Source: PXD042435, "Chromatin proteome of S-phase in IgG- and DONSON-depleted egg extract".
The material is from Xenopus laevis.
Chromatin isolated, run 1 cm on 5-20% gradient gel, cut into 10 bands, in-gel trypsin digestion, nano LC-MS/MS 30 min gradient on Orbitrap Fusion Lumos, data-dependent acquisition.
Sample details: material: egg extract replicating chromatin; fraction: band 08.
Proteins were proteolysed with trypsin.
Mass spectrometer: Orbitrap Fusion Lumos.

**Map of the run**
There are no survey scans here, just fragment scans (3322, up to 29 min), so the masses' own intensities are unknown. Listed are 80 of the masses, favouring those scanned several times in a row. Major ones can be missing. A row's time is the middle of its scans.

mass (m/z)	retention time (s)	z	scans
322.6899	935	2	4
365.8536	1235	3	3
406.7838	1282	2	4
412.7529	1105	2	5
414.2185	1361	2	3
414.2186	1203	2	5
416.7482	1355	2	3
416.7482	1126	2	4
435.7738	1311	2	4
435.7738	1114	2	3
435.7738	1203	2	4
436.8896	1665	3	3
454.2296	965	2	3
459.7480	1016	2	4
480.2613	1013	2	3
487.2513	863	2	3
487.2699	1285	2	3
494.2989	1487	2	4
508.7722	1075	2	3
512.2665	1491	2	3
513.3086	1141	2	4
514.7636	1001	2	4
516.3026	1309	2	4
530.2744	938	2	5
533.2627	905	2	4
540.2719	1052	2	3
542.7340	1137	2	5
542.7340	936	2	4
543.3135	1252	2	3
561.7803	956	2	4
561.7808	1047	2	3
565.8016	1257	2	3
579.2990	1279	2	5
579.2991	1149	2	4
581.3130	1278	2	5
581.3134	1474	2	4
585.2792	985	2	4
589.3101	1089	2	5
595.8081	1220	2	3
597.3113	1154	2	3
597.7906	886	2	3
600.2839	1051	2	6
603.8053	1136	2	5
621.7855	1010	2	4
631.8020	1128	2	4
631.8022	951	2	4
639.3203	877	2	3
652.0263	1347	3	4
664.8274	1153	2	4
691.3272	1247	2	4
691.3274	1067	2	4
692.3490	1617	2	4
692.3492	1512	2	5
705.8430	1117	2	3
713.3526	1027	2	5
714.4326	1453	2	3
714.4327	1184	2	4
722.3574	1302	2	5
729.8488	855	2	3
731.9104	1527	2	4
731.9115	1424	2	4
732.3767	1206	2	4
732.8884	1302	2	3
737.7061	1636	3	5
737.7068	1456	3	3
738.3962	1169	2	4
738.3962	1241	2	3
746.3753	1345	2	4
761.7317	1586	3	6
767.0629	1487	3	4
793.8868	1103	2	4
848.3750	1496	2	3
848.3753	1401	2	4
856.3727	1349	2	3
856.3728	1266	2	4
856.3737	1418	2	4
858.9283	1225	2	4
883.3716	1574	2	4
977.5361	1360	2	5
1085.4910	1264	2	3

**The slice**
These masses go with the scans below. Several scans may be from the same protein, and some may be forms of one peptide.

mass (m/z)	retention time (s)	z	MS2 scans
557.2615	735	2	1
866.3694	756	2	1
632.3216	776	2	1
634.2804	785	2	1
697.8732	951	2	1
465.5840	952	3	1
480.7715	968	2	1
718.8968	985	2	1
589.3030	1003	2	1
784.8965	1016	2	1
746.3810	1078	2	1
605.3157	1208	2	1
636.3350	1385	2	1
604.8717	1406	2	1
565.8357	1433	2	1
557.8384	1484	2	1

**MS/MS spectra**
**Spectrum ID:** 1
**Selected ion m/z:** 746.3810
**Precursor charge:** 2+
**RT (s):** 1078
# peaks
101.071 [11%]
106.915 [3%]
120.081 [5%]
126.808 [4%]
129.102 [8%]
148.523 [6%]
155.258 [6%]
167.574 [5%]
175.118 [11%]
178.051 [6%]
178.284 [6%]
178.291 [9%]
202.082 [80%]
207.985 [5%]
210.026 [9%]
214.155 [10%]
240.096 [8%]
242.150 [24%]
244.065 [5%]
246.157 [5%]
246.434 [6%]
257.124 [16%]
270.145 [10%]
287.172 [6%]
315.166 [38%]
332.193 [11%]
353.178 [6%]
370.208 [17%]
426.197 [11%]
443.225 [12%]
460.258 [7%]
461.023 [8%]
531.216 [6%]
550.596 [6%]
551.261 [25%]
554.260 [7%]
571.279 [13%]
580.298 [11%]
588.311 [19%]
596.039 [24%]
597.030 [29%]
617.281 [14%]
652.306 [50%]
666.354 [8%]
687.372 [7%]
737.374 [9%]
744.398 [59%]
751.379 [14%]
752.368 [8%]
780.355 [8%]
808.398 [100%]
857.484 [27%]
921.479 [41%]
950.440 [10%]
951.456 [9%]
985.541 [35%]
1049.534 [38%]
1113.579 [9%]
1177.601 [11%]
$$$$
Candidate: SNLQQLGVTGTM[Oxidation]AR - 0.99
Marked peaks:
immonium Q	101.071
y1	175.118
b2	202.082
int. LQ-CO	214.155
int. LQ	242.150
y2	246.157
int. QQ	257.124
a3	287.172
b3	315.166
int. LQQ	370.208
b4-NH3	426.197
b4	443.225
y5	551.261
b5-NH3	554.260
b5	571.279
y11-H2O^2	580.298
y6-CH4SO	588.311
y6	652.306
b6-H2O	666.354
precursor-H2O^2	737.374
y8-CH4SO	744.398
y7	751.379
y8	808.398
y9-CH4SO	857.484
y9	921.479
y10-CH4SO	985.541
y10	1049.534
y11	1177.601

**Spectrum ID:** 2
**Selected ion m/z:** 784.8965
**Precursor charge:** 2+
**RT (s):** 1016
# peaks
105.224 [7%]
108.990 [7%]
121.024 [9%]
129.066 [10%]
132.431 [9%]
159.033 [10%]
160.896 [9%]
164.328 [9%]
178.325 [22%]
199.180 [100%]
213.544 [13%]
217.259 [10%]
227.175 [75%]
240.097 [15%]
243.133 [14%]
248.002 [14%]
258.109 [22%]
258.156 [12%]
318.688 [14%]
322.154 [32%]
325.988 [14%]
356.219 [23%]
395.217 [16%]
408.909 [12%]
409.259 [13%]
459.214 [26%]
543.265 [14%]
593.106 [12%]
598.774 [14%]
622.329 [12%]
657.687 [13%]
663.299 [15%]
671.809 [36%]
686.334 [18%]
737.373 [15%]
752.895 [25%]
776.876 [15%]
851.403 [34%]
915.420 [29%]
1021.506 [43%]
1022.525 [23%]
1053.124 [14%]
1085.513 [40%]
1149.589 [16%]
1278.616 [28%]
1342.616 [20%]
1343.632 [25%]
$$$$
Candidate: LIEQGLNDNLHM[Oxidation]R - 0.99
Marked peaks:
a2	199.180
b2	227.175
int. EQ-H2O	240.097
int. IE	243.133
int. EQ	258.109
y2-CH4SO	258.156
y2	322.154
b3	356.219
y3-CH4SO	395.217
y3	459.214
y9^2	543.265
y10-NH3^2	598.774
y11-NH3^2	663.299
y11^2	671.809
y5	686.334
y6-CH4SO	737.373
precursor-CH4SO^2	752.895
y7	915.420
y9	1085.513
y11-CH4SO	1278.616
y11	1342.616

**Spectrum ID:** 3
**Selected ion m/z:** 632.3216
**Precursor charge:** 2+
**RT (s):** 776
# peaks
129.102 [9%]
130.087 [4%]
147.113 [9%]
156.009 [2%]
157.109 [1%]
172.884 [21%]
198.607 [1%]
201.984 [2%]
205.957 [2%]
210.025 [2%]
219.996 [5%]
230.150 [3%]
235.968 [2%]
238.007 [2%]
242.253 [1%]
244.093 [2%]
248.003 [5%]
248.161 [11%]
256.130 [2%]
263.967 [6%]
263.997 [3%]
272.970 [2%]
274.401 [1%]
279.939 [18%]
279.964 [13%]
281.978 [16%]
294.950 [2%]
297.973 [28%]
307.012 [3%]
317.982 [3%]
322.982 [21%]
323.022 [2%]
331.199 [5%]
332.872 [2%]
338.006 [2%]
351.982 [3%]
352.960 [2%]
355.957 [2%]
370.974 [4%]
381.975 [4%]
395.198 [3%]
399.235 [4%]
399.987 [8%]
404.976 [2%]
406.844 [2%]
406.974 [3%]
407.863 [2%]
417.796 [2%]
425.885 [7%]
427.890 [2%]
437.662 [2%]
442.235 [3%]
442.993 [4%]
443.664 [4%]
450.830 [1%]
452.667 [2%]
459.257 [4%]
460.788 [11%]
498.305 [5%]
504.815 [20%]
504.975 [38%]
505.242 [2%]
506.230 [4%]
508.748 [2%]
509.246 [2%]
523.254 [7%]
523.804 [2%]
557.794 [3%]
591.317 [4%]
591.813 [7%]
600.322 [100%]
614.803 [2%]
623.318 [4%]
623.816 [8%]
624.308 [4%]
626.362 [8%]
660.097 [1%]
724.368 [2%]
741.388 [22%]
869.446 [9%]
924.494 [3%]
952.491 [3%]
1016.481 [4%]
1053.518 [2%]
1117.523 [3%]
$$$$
Candidate: RLEVQDQM[Oxidation]TK - 0.99
Marked peaks:
y1-H2O	129.102
y1-NH3	130.087
y1	147.113
y2-H2O	230.150
y2	248.161
y3-CH4SO	331.199
y3	395.198
b3	399.235
y4-CH4SO	459.257
b4	498.305
y4-H2O	505.242
y4-NH3	506.230
b8^2	508.748
y4	523.254
precursor-CH4SO^2	600.322
precursor-H2O^2	623.318
precursor-NH3^2	623.816
b5	626.362
b6-NH3	724.368
b6	741.388
b7	869.446
b8-CH4SO	952.491
b8	1016.481
b9	1117.523

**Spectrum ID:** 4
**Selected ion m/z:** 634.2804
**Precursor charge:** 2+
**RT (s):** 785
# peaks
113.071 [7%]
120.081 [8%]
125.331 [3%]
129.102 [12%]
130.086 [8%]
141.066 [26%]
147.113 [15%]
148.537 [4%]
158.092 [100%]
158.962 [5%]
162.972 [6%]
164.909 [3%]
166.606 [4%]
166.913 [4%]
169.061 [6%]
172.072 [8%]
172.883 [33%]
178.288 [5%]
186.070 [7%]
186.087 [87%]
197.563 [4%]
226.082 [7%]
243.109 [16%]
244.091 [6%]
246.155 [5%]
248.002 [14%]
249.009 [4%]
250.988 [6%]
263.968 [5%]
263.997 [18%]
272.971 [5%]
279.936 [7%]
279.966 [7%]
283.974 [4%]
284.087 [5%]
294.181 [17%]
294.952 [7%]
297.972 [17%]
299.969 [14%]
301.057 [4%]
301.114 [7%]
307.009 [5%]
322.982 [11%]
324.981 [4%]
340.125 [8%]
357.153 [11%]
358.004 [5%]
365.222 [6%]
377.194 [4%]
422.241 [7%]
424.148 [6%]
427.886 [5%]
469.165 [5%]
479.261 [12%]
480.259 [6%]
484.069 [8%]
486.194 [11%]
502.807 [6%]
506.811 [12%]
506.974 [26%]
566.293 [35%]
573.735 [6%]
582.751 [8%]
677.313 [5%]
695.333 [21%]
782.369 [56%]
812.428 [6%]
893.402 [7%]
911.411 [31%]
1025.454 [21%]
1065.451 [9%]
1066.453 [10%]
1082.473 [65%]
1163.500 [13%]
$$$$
Candidate: NAGNESESGGAFK - 0.99
Marked peaks:
immonium F	120.081
y1-H2O	129.102
y1-NH3	130.086
y1	147.113
a2	158.092
b2-NH3	169.061
int. GN	172.072
b2	186.087
b3-NH3	226.082
b3	243.109
int. NE	244.091
y2	294.181
int. GNE	301.114
b4-NH3	340.125
b4	357.153
y3	365.222
y4	422.241
b5-NH3	469.165
y5	479.261
b5	486.194
y6	566.293
y7	695.333
y8	782.369
y9-H2O	893.402
y9	911.411
y10	1025.454
y11-NH3	1065.451
y11-NH3 13C	1066.453
y11	1082.473

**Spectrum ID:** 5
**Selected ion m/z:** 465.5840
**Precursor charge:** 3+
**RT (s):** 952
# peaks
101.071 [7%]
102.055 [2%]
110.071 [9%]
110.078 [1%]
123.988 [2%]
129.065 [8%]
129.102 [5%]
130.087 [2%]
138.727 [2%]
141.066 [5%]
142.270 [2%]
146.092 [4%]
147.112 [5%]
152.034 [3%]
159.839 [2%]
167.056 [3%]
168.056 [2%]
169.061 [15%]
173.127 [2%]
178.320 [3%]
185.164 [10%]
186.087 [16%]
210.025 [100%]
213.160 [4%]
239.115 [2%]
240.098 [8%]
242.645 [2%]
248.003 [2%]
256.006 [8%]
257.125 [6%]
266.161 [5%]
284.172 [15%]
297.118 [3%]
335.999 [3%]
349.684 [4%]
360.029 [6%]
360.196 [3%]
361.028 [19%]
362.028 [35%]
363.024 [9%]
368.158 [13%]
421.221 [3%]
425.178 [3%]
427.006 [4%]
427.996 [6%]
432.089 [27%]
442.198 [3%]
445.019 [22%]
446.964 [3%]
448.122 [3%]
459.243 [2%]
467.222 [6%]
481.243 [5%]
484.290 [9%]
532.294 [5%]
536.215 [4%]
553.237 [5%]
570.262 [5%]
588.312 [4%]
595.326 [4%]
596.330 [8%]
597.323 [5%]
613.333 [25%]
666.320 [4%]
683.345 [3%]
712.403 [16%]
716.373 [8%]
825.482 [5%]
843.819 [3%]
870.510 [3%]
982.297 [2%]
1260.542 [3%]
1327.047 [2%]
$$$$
Candidate: GQQQQLVESLHK - 0.99
Marked peaks:
immonium Q	101.071
immonium E	102.055
immonium H	110.071
y1-H2O	129.102
y1-NH3	130.087
y1	147.112
b2-NH3	169.061
b2	186.087
y4^2	242.645
y2-H2O	266.161
y2	284.172
b3-NH3	297.118
b4-NH3	425.178
b4	442.198
int. ESLH	467.222
y4	484.290
y9-H2O^2	532.294
b5-NH3	553.237
b5	570.262
y5-H2O	595.326
y10-H2O^2	596.330
y5	613.333
b6-NH3	666.320
b6	683.345
y6	712.403
y7	825.482

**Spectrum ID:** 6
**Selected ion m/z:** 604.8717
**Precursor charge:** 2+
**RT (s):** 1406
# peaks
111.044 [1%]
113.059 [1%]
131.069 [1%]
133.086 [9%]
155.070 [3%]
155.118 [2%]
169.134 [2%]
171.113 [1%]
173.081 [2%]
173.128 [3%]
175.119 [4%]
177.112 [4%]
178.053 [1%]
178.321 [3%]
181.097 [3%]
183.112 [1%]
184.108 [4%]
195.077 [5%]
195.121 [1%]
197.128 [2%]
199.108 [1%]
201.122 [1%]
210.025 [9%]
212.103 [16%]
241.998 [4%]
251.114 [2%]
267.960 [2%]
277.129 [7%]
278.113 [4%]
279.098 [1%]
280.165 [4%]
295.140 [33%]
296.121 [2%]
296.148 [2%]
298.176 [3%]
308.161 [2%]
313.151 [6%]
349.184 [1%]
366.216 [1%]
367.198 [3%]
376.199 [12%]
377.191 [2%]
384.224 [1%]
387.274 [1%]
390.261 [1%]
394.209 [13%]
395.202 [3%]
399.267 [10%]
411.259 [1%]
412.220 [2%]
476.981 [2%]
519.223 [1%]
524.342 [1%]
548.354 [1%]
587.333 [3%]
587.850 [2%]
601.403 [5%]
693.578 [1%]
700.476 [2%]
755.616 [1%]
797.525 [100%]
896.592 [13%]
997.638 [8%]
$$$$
Candidate: NPTVPVTLLVR - 0.99
Marked peaks:
int. VP-CO	169.134
int. PT-CO	171.113
int. TV-CO	173.128
y1	175.119
int. PT-H2O	181.097
int. TV-H2O	183.112
a2	184.108
b2-NH3	195.077
int. VP	197.128
int. PT	199.108
int. TV	201.122
b2	212.103
int. PTV-H2O	280.165
b3-H2O	295.140
b3-NH3	296.121
int. PTV	298.176
b3	313.151
a4	384.224
y3	387.274
y7-H2O^2	390.261
b4-H2O	394.209
y7^2	399.267
int. PVTL	411.259
b4	412.220
int. PVTLL	524.342
y5	601.403
y6	700.476
y7	797.525
y8	896.592
y9	997.638

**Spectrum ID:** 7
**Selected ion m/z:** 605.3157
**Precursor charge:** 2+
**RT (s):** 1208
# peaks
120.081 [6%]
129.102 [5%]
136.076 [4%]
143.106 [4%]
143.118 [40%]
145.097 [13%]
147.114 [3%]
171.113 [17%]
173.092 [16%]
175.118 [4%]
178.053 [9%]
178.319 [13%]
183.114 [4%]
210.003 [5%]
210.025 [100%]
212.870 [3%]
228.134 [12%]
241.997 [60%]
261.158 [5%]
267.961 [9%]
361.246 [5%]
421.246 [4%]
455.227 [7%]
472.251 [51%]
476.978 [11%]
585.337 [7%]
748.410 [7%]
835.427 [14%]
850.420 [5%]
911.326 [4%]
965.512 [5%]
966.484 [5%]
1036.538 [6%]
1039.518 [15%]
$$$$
Candidate: AVGFSYIPNNK - 0.99
Marked peaks:
immonium F	120.081
y1-H2O	129.102
immonium Y	136.076
a2	143.118
y1	147.114
b2	171.113
b3	228.134
y2	261.158
y4-NH3	455.227
y4	472.251
y5	585.337
y6	748.410
b8	835.427
y9	1039.518

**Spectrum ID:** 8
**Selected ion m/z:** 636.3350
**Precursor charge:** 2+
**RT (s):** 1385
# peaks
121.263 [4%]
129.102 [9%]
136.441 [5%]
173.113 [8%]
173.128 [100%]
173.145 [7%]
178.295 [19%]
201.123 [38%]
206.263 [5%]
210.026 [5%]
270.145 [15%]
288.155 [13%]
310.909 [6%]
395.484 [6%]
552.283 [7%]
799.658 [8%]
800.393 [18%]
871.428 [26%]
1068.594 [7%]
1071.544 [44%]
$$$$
Candidate: TVSIATFSFGNK - 0.90
Marked peaks:
y1-H2O	129.102
a2	173.128
b2	201.123
b3-H2O	270.145
b3	288.155
y7	800.393
y8	871.428
y10	1071.544

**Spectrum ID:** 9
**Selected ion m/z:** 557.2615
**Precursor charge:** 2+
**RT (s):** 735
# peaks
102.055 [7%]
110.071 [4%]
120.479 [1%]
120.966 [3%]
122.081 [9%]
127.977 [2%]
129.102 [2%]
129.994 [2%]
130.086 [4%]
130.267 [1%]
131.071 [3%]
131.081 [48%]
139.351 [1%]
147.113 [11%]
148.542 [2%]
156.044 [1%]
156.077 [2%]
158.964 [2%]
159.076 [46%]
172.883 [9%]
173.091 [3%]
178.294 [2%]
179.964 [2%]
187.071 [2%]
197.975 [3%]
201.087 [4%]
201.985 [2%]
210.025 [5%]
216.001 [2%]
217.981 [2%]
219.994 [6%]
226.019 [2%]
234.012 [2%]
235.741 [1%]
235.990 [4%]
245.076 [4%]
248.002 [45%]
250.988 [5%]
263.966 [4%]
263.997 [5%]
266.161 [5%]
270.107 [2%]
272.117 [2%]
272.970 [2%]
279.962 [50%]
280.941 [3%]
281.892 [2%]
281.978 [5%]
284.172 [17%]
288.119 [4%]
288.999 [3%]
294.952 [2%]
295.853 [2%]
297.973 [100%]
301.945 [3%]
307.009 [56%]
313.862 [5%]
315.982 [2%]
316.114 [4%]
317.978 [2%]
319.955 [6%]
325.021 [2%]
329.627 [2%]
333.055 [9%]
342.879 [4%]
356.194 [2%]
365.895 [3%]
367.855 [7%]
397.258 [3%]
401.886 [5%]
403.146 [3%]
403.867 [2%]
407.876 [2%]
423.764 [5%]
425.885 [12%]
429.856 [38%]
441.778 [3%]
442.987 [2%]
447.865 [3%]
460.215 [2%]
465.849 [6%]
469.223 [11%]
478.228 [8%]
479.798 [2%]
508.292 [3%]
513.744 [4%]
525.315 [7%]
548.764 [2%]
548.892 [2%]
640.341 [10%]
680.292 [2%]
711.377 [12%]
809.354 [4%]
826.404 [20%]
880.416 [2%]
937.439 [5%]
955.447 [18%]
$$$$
Candidate: SAEDADQLHK - 0.99
Marked peaks:
immonium E	102.055
immonium H	110.071
y1-H2O	129.102
y1-NH3	130.086
a2	131.081
y1	147.113
b2	159.076
y2-H2O	266.161
b3-H2O	270.107
y2	284.172
b3	288.119
int. AED	316.114
y6^2	356.194
y3	397.258
b4	403.146
y8-H2O^2	469.223
y8^2	478.228
y4-NH3	508.292
y9^2	513.744
y4	525.315
y5	640.341
y6	711.377
y7	826.404
y8-H2O	937.439
y8	955.447

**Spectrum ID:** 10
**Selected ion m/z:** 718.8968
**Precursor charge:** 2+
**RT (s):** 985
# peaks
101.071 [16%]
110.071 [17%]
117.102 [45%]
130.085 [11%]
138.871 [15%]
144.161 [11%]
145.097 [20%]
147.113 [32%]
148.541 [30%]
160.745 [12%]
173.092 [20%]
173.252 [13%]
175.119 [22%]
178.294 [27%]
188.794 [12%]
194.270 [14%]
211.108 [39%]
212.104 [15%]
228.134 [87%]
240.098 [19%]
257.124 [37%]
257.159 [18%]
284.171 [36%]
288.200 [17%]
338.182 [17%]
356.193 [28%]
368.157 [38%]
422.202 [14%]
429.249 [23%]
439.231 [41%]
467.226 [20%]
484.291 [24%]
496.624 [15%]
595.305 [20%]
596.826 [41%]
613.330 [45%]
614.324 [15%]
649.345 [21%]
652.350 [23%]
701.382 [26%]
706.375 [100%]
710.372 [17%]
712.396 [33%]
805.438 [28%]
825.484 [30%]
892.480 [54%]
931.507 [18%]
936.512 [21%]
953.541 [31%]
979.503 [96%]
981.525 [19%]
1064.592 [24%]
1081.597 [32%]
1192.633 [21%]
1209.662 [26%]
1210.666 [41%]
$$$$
Candidate: VQQQQLVESLHK - 0.99
Marked peaks:
immonium Q	101.071
immonium H	110.071
y1-NH3	130.085
y1	147.113
b2-NH3	211.108
b2	228.134
y2	284.171
b3-H2O	338.182
b3	356.193
b4-NH3	467.226
y4	484.291
y5	613.330
y6	712.396
y7	825.484
y8-NH3	936.512
y8	953.541
y9	1081.597
y10-NH3	1192.633
y10	1209.662

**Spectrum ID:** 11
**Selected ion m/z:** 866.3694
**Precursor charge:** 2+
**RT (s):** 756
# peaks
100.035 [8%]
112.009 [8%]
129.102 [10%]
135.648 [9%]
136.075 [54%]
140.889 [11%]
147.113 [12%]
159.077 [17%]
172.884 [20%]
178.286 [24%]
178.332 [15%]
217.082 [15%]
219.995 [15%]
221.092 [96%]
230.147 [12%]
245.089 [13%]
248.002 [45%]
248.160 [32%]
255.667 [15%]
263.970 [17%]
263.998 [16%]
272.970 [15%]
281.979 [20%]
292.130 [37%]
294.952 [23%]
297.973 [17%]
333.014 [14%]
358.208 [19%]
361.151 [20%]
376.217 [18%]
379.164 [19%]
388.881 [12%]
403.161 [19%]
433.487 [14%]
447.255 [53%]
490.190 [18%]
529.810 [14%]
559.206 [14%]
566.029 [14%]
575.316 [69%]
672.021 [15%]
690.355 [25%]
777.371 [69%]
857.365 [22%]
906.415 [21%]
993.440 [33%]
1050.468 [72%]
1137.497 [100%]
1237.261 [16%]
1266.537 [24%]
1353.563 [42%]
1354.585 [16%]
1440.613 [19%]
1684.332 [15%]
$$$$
Candidate: YGASSESGSESDGAAQTK - 0.99
Marked peaks:
y1-H2O	129.102
immonium Y	136.075
y1	147.113
int. AS	159.077
int. SE	217.082
b2	221.092
y2-H2O	230.147
y2	248.160
b3	292.130
y3-H2O	358.208
b4-H2O	361.151
y3	376.217
b4	379.164
y4	447.255
y6	575.316
y8	777.371
precursor-H2O^2	857.365
y9	906.415
y10	993.440
y11	1050.468
y12	1137.497
y13	1266.537
y14	1353.563
y15	1440.613

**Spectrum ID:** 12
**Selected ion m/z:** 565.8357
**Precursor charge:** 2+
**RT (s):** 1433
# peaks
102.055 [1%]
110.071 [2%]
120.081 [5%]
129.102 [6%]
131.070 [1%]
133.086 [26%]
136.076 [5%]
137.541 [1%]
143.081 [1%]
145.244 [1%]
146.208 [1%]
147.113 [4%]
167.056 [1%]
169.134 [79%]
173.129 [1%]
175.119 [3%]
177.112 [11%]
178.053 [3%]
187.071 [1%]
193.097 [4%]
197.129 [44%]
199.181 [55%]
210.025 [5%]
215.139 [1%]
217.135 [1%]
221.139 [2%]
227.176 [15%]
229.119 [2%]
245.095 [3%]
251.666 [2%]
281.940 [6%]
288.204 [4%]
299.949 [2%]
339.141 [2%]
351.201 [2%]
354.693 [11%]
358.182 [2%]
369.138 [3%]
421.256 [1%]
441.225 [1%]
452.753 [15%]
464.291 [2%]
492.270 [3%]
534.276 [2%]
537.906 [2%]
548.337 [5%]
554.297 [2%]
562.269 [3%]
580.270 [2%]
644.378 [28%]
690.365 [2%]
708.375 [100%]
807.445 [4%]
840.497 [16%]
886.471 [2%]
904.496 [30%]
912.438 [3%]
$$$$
Candidate: LIPVPM[Oxidation]IGFK - 0.99
Marked peaks:
immonium F	120.081
y1-H2O	129.102
y1	147.113
int. PV-CO	169.134
int. PV	197.129
a2	199.181
b2	227.176
int. PM[Oxidation]	245.095
y3	351.201
y6^2	354.693
int. PM[Oxidation]I	358.182
y8^2	452.753
y4	464.291
int. PVPM[Oxidation]I	554.297
int. PM[Oxidation]IGF	562.269
y6-CH4SO	644.378
y6	708.375
y7	807.445
y8-CH4SO	840.497
y8	904.496

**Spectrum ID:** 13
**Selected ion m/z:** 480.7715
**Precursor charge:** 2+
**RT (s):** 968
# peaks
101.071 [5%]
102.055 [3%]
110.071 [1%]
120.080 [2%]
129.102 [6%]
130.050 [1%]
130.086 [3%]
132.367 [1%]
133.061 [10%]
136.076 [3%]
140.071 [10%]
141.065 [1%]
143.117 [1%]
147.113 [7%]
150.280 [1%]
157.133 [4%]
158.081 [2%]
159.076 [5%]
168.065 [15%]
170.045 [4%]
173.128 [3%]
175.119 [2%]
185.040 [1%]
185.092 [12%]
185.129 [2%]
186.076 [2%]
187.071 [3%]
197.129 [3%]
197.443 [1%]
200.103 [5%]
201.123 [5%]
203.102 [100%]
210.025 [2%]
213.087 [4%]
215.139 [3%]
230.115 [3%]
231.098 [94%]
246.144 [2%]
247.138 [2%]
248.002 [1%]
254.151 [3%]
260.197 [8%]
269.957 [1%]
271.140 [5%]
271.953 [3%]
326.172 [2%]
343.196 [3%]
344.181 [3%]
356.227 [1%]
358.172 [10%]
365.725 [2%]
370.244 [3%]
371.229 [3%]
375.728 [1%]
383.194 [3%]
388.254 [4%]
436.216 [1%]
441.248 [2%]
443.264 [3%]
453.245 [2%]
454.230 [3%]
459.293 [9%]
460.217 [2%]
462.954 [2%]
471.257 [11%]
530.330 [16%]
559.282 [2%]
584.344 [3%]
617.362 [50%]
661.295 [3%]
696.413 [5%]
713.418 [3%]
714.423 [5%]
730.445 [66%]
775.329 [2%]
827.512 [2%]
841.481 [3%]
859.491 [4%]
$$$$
Candidate: TELSAAQIK - 0.99
Marked peaks:
immonium Q	101.071
immonium E	102.055
y1-H2O	129.102
y1-NH3	130.086
int. SA-H2O	141.065
y1	147.113
int. SA	159.076
int. LS-CO	173.128
int. AQ	200.103
int. LS	201.123
a2	203.102
b2-H2O	213.087
int. SAA	230.115
b2	231.098
y2	260.197
int. AAQ	271.140
b3-H2O	326.172
int. LSAA	343.196
b3	344.181
int. SAAQ	358.172
y7^2	365.725
y3-H2O	370.244
y3-NH3	371.229
y3	388.254
y4	459.293
y5	530.330
y6	617.362
y7-NH3	713.418
y7	730.445
y8-H2O	841.481
y8	859.491

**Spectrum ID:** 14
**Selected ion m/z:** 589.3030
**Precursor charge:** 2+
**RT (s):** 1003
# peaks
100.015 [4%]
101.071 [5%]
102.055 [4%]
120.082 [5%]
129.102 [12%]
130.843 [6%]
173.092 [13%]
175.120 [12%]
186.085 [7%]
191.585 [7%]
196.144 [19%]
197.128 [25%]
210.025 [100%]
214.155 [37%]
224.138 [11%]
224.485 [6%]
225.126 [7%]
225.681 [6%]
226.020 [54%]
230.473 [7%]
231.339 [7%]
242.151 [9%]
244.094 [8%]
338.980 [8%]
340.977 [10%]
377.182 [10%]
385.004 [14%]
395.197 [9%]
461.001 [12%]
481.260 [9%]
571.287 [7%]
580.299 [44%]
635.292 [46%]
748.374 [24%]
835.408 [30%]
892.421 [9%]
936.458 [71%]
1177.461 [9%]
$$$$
Candidate: QLTSLNC[Carbamidomethyl]SVR - 0.95
Marked peaks:
a1	101.071
y1	175.120
a2	214.155
b2-H2O	224.138
b2-NH3	225.126
b2	242.151
precursor-H2O^2	580.299
y5	635.292
y6	748.374
y7	835.408
y8	936.458

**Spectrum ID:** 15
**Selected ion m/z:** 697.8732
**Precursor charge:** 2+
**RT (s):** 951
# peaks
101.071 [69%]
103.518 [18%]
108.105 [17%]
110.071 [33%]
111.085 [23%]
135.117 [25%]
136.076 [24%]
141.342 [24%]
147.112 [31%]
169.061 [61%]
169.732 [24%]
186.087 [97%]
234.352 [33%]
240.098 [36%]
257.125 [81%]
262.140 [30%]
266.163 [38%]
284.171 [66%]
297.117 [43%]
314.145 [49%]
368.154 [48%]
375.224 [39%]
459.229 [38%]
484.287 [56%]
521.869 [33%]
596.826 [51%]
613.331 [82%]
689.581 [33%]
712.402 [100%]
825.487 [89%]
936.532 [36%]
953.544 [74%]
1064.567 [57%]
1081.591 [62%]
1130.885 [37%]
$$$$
Same neutral mass as scan 5, at another charge and at about the same time. The peaks in common include that scan's b2, y1, y2, y4, y5, y6 and y7.
Candidate: GQQQQLVESLHK - 0.99
Marked peaks:
immonium Q	101.071
immonium H	110.071
y1	147.112
b2-NH3	169.061
b2	186.087
int. QQ	257.125
y2-H2O	266.163
y2	284.171
b3-NH3	297.117
b3	314.145
y4	484.287
y10-NH3^2	596.826
y5	613.331
y6	712.402
y7	825.487
y8	953.544
y9-NH3	1064.567
y9	1081.591

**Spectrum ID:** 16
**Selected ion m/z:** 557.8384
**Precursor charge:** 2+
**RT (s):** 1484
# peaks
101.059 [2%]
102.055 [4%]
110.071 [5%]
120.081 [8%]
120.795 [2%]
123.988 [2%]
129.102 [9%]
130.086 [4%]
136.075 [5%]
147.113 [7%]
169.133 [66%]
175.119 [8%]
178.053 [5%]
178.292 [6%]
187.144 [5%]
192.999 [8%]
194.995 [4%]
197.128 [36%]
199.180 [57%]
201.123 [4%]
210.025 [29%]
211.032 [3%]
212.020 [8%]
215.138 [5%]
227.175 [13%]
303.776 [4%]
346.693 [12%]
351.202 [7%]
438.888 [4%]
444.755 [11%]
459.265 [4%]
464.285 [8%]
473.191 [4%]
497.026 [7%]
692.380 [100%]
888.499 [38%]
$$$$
Against scan 12, the neutral mass is about 15.99 Da lighter. Recurring here: that scan's b2, y1, y3 and y4. Moved by the same mass, divided by the ion's charge: that scan's y6 to 692.380, y6^2 to 346.693, y8 to 888.499, y8^2 to 444.755.
Candidate: LIPVPMIGFK - 0.99
Marked peaks:
immonium F	120.081
y1-H2O	129.102
y1-NH3	130.086
y1	147.113
int. PV-CO	169.133
int. PV	197.128
a2	199.180
b2	227.175
y6^2	346.693
y3	351.202
y8^2	444.755
y4	464.285
y6	692.380
y8	888.499

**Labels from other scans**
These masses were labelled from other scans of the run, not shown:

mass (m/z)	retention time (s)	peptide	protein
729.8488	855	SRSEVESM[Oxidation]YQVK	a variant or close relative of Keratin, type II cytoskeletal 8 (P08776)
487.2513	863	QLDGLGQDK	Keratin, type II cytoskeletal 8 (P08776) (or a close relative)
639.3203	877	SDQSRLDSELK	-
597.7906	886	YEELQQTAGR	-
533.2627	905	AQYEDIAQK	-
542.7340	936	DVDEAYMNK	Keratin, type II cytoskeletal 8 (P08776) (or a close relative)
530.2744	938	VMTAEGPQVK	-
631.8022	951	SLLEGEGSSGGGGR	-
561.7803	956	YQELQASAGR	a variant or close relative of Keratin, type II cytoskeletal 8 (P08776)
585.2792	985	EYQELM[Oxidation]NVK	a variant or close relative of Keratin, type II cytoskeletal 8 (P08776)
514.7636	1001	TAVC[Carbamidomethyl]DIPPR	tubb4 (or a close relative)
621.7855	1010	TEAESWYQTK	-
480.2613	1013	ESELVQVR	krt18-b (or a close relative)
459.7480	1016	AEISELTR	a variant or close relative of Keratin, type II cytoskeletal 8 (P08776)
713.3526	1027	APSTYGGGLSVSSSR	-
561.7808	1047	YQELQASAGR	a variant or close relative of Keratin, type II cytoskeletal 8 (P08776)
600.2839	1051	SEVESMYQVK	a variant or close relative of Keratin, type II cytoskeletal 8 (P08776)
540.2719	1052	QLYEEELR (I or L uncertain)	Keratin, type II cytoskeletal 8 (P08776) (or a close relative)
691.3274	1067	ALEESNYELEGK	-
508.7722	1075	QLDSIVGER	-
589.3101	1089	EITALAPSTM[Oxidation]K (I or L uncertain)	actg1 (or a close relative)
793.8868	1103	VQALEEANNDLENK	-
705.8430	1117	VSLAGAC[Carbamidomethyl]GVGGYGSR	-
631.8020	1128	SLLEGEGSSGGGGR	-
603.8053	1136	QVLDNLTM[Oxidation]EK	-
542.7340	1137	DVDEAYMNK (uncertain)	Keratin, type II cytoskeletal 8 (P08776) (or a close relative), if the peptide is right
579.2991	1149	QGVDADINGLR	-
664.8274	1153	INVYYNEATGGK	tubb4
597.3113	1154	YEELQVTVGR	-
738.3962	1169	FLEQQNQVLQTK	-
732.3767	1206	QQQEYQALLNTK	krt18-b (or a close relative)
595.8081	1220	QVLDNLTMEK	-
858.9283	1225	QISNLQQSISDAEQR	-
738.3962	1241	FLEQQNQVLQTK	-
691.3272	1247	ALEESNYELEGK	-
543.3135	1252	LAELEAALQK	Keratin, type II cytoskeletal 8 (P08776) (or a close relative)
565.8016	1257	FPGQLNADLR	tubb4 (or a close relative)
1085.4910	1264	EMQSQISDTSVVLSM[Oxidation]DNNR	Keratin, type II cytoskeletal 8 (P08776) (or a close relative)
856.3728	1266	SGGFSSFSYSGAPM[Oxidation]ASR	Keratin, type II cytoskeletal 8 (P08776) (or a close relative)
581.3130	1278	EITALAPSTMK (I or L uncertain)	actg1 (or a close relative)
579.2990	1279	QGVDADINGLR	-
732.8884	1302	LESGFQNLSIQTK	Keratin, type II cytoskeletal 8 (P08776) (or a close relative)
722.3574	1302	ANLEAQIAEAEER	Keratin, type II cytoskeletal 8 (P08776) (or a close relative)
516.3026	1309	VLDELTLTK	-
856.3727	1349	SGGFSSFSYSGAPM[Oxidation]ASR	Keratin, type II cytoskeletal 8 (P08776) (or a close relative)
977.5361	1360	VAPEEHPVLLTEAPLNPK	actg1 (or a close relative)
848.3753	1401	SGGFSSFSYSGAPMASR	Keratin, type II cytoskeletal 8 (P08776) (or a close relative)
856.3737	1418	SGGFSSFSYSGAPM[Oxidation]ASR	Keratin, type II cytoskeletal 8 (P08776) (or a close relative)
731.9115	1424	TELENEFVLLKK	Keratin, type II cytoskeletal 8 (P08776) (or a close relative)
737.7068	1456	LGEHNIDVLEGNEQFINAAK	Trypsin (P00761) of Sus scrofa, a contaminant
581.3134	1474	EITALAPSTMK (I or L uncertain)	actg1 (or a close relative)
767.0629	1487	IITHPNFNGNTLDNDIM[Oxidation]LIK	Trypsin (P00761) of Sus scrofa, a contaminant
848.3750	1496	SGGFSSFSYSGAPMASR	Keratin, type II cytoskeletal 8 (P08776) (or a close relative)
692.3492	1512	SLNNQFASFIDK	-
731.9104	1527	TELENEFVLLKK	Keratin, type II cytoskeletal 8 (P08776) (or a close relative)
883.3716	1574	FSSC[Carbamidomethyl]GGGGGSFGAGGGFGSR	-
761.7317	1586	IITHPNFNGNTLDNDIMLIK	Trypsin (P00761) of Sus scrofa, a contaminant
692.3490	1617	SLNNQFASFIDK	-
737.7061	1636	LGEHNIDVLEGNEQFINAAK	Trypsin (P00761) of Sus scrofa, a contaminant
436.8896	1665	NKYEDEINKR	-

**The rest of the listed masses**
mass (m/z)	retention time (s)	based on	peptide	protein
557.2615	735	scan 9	SAEDADQLHK	nup50.L
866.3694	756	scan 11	YGASSESGSESDGAAQTK	nup50.L
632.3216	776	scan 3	RLEVQDQM[Oxidation]TK	nup54.L
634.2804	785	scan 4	NAGNESESGGAFK	nup50.L
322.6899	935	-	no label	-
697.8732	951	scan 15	GQQQQLVESLHK	a variant or close relative of nup54.L
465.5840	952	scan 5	GQQQQLVESLHK	a variant or close relative of nup54.L
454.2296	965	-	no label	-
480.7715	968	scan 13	TELSAAQIK	nup54.L
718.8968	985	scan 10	VQQQQLVESLHK	nup54.L
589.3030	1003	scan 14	QLTSLNC[Carbamidomethyl]SVR	nup50.L
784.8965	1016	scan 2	LIEQGLNDNLHM[Oxidation]R	a variant or close relative of nup54.L
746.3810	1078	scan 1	SNLQQLGVTGTM[Oxidation]AR	nup54.L
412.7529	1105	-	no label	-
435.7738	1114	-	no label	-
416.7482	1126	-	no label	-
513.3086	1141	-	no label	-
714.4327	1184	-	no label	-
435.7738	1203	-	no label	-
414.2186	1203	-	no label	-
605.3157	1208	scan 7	AVGFSYIPNNK	nup54.L
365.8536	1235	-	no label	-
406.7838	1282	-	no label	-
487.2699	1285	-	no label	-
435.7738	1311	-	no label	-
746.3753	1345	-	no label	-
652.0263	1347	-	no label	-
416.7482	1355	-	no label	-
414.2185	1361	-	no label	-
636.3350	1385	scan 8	TVSIATFSFGNK	nup50.L
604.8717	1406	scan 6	NPTVPVTLLVR	nup50.L
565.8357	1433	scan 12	LIPVPM[Oxidation]IGFK	a variant or close relative of nup54.L
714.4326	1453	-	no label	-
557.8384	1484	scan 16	LIPVPMIGFK	a variant or close relative of nup54.L
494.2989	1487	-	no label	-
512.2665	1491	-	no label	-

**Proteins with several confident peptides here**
- Scans 1, 2, 3, 5, 7, 10, 12, 13, 15 and 16: 8 peptides of 54 kDa nucleoporin (nup54.L, A0A8J1N0I9) or of its close relatives.
- Scans 4, 6, 8, 9, 11 and 14: 6 peptides of Nuclear pore complex protein Nup50 (nup50.L, A0A8J1MHF5). These scans cover residues 51-63, 152-161, 194-211, 221-232, 414-424 and 427-436 of its 444 residues.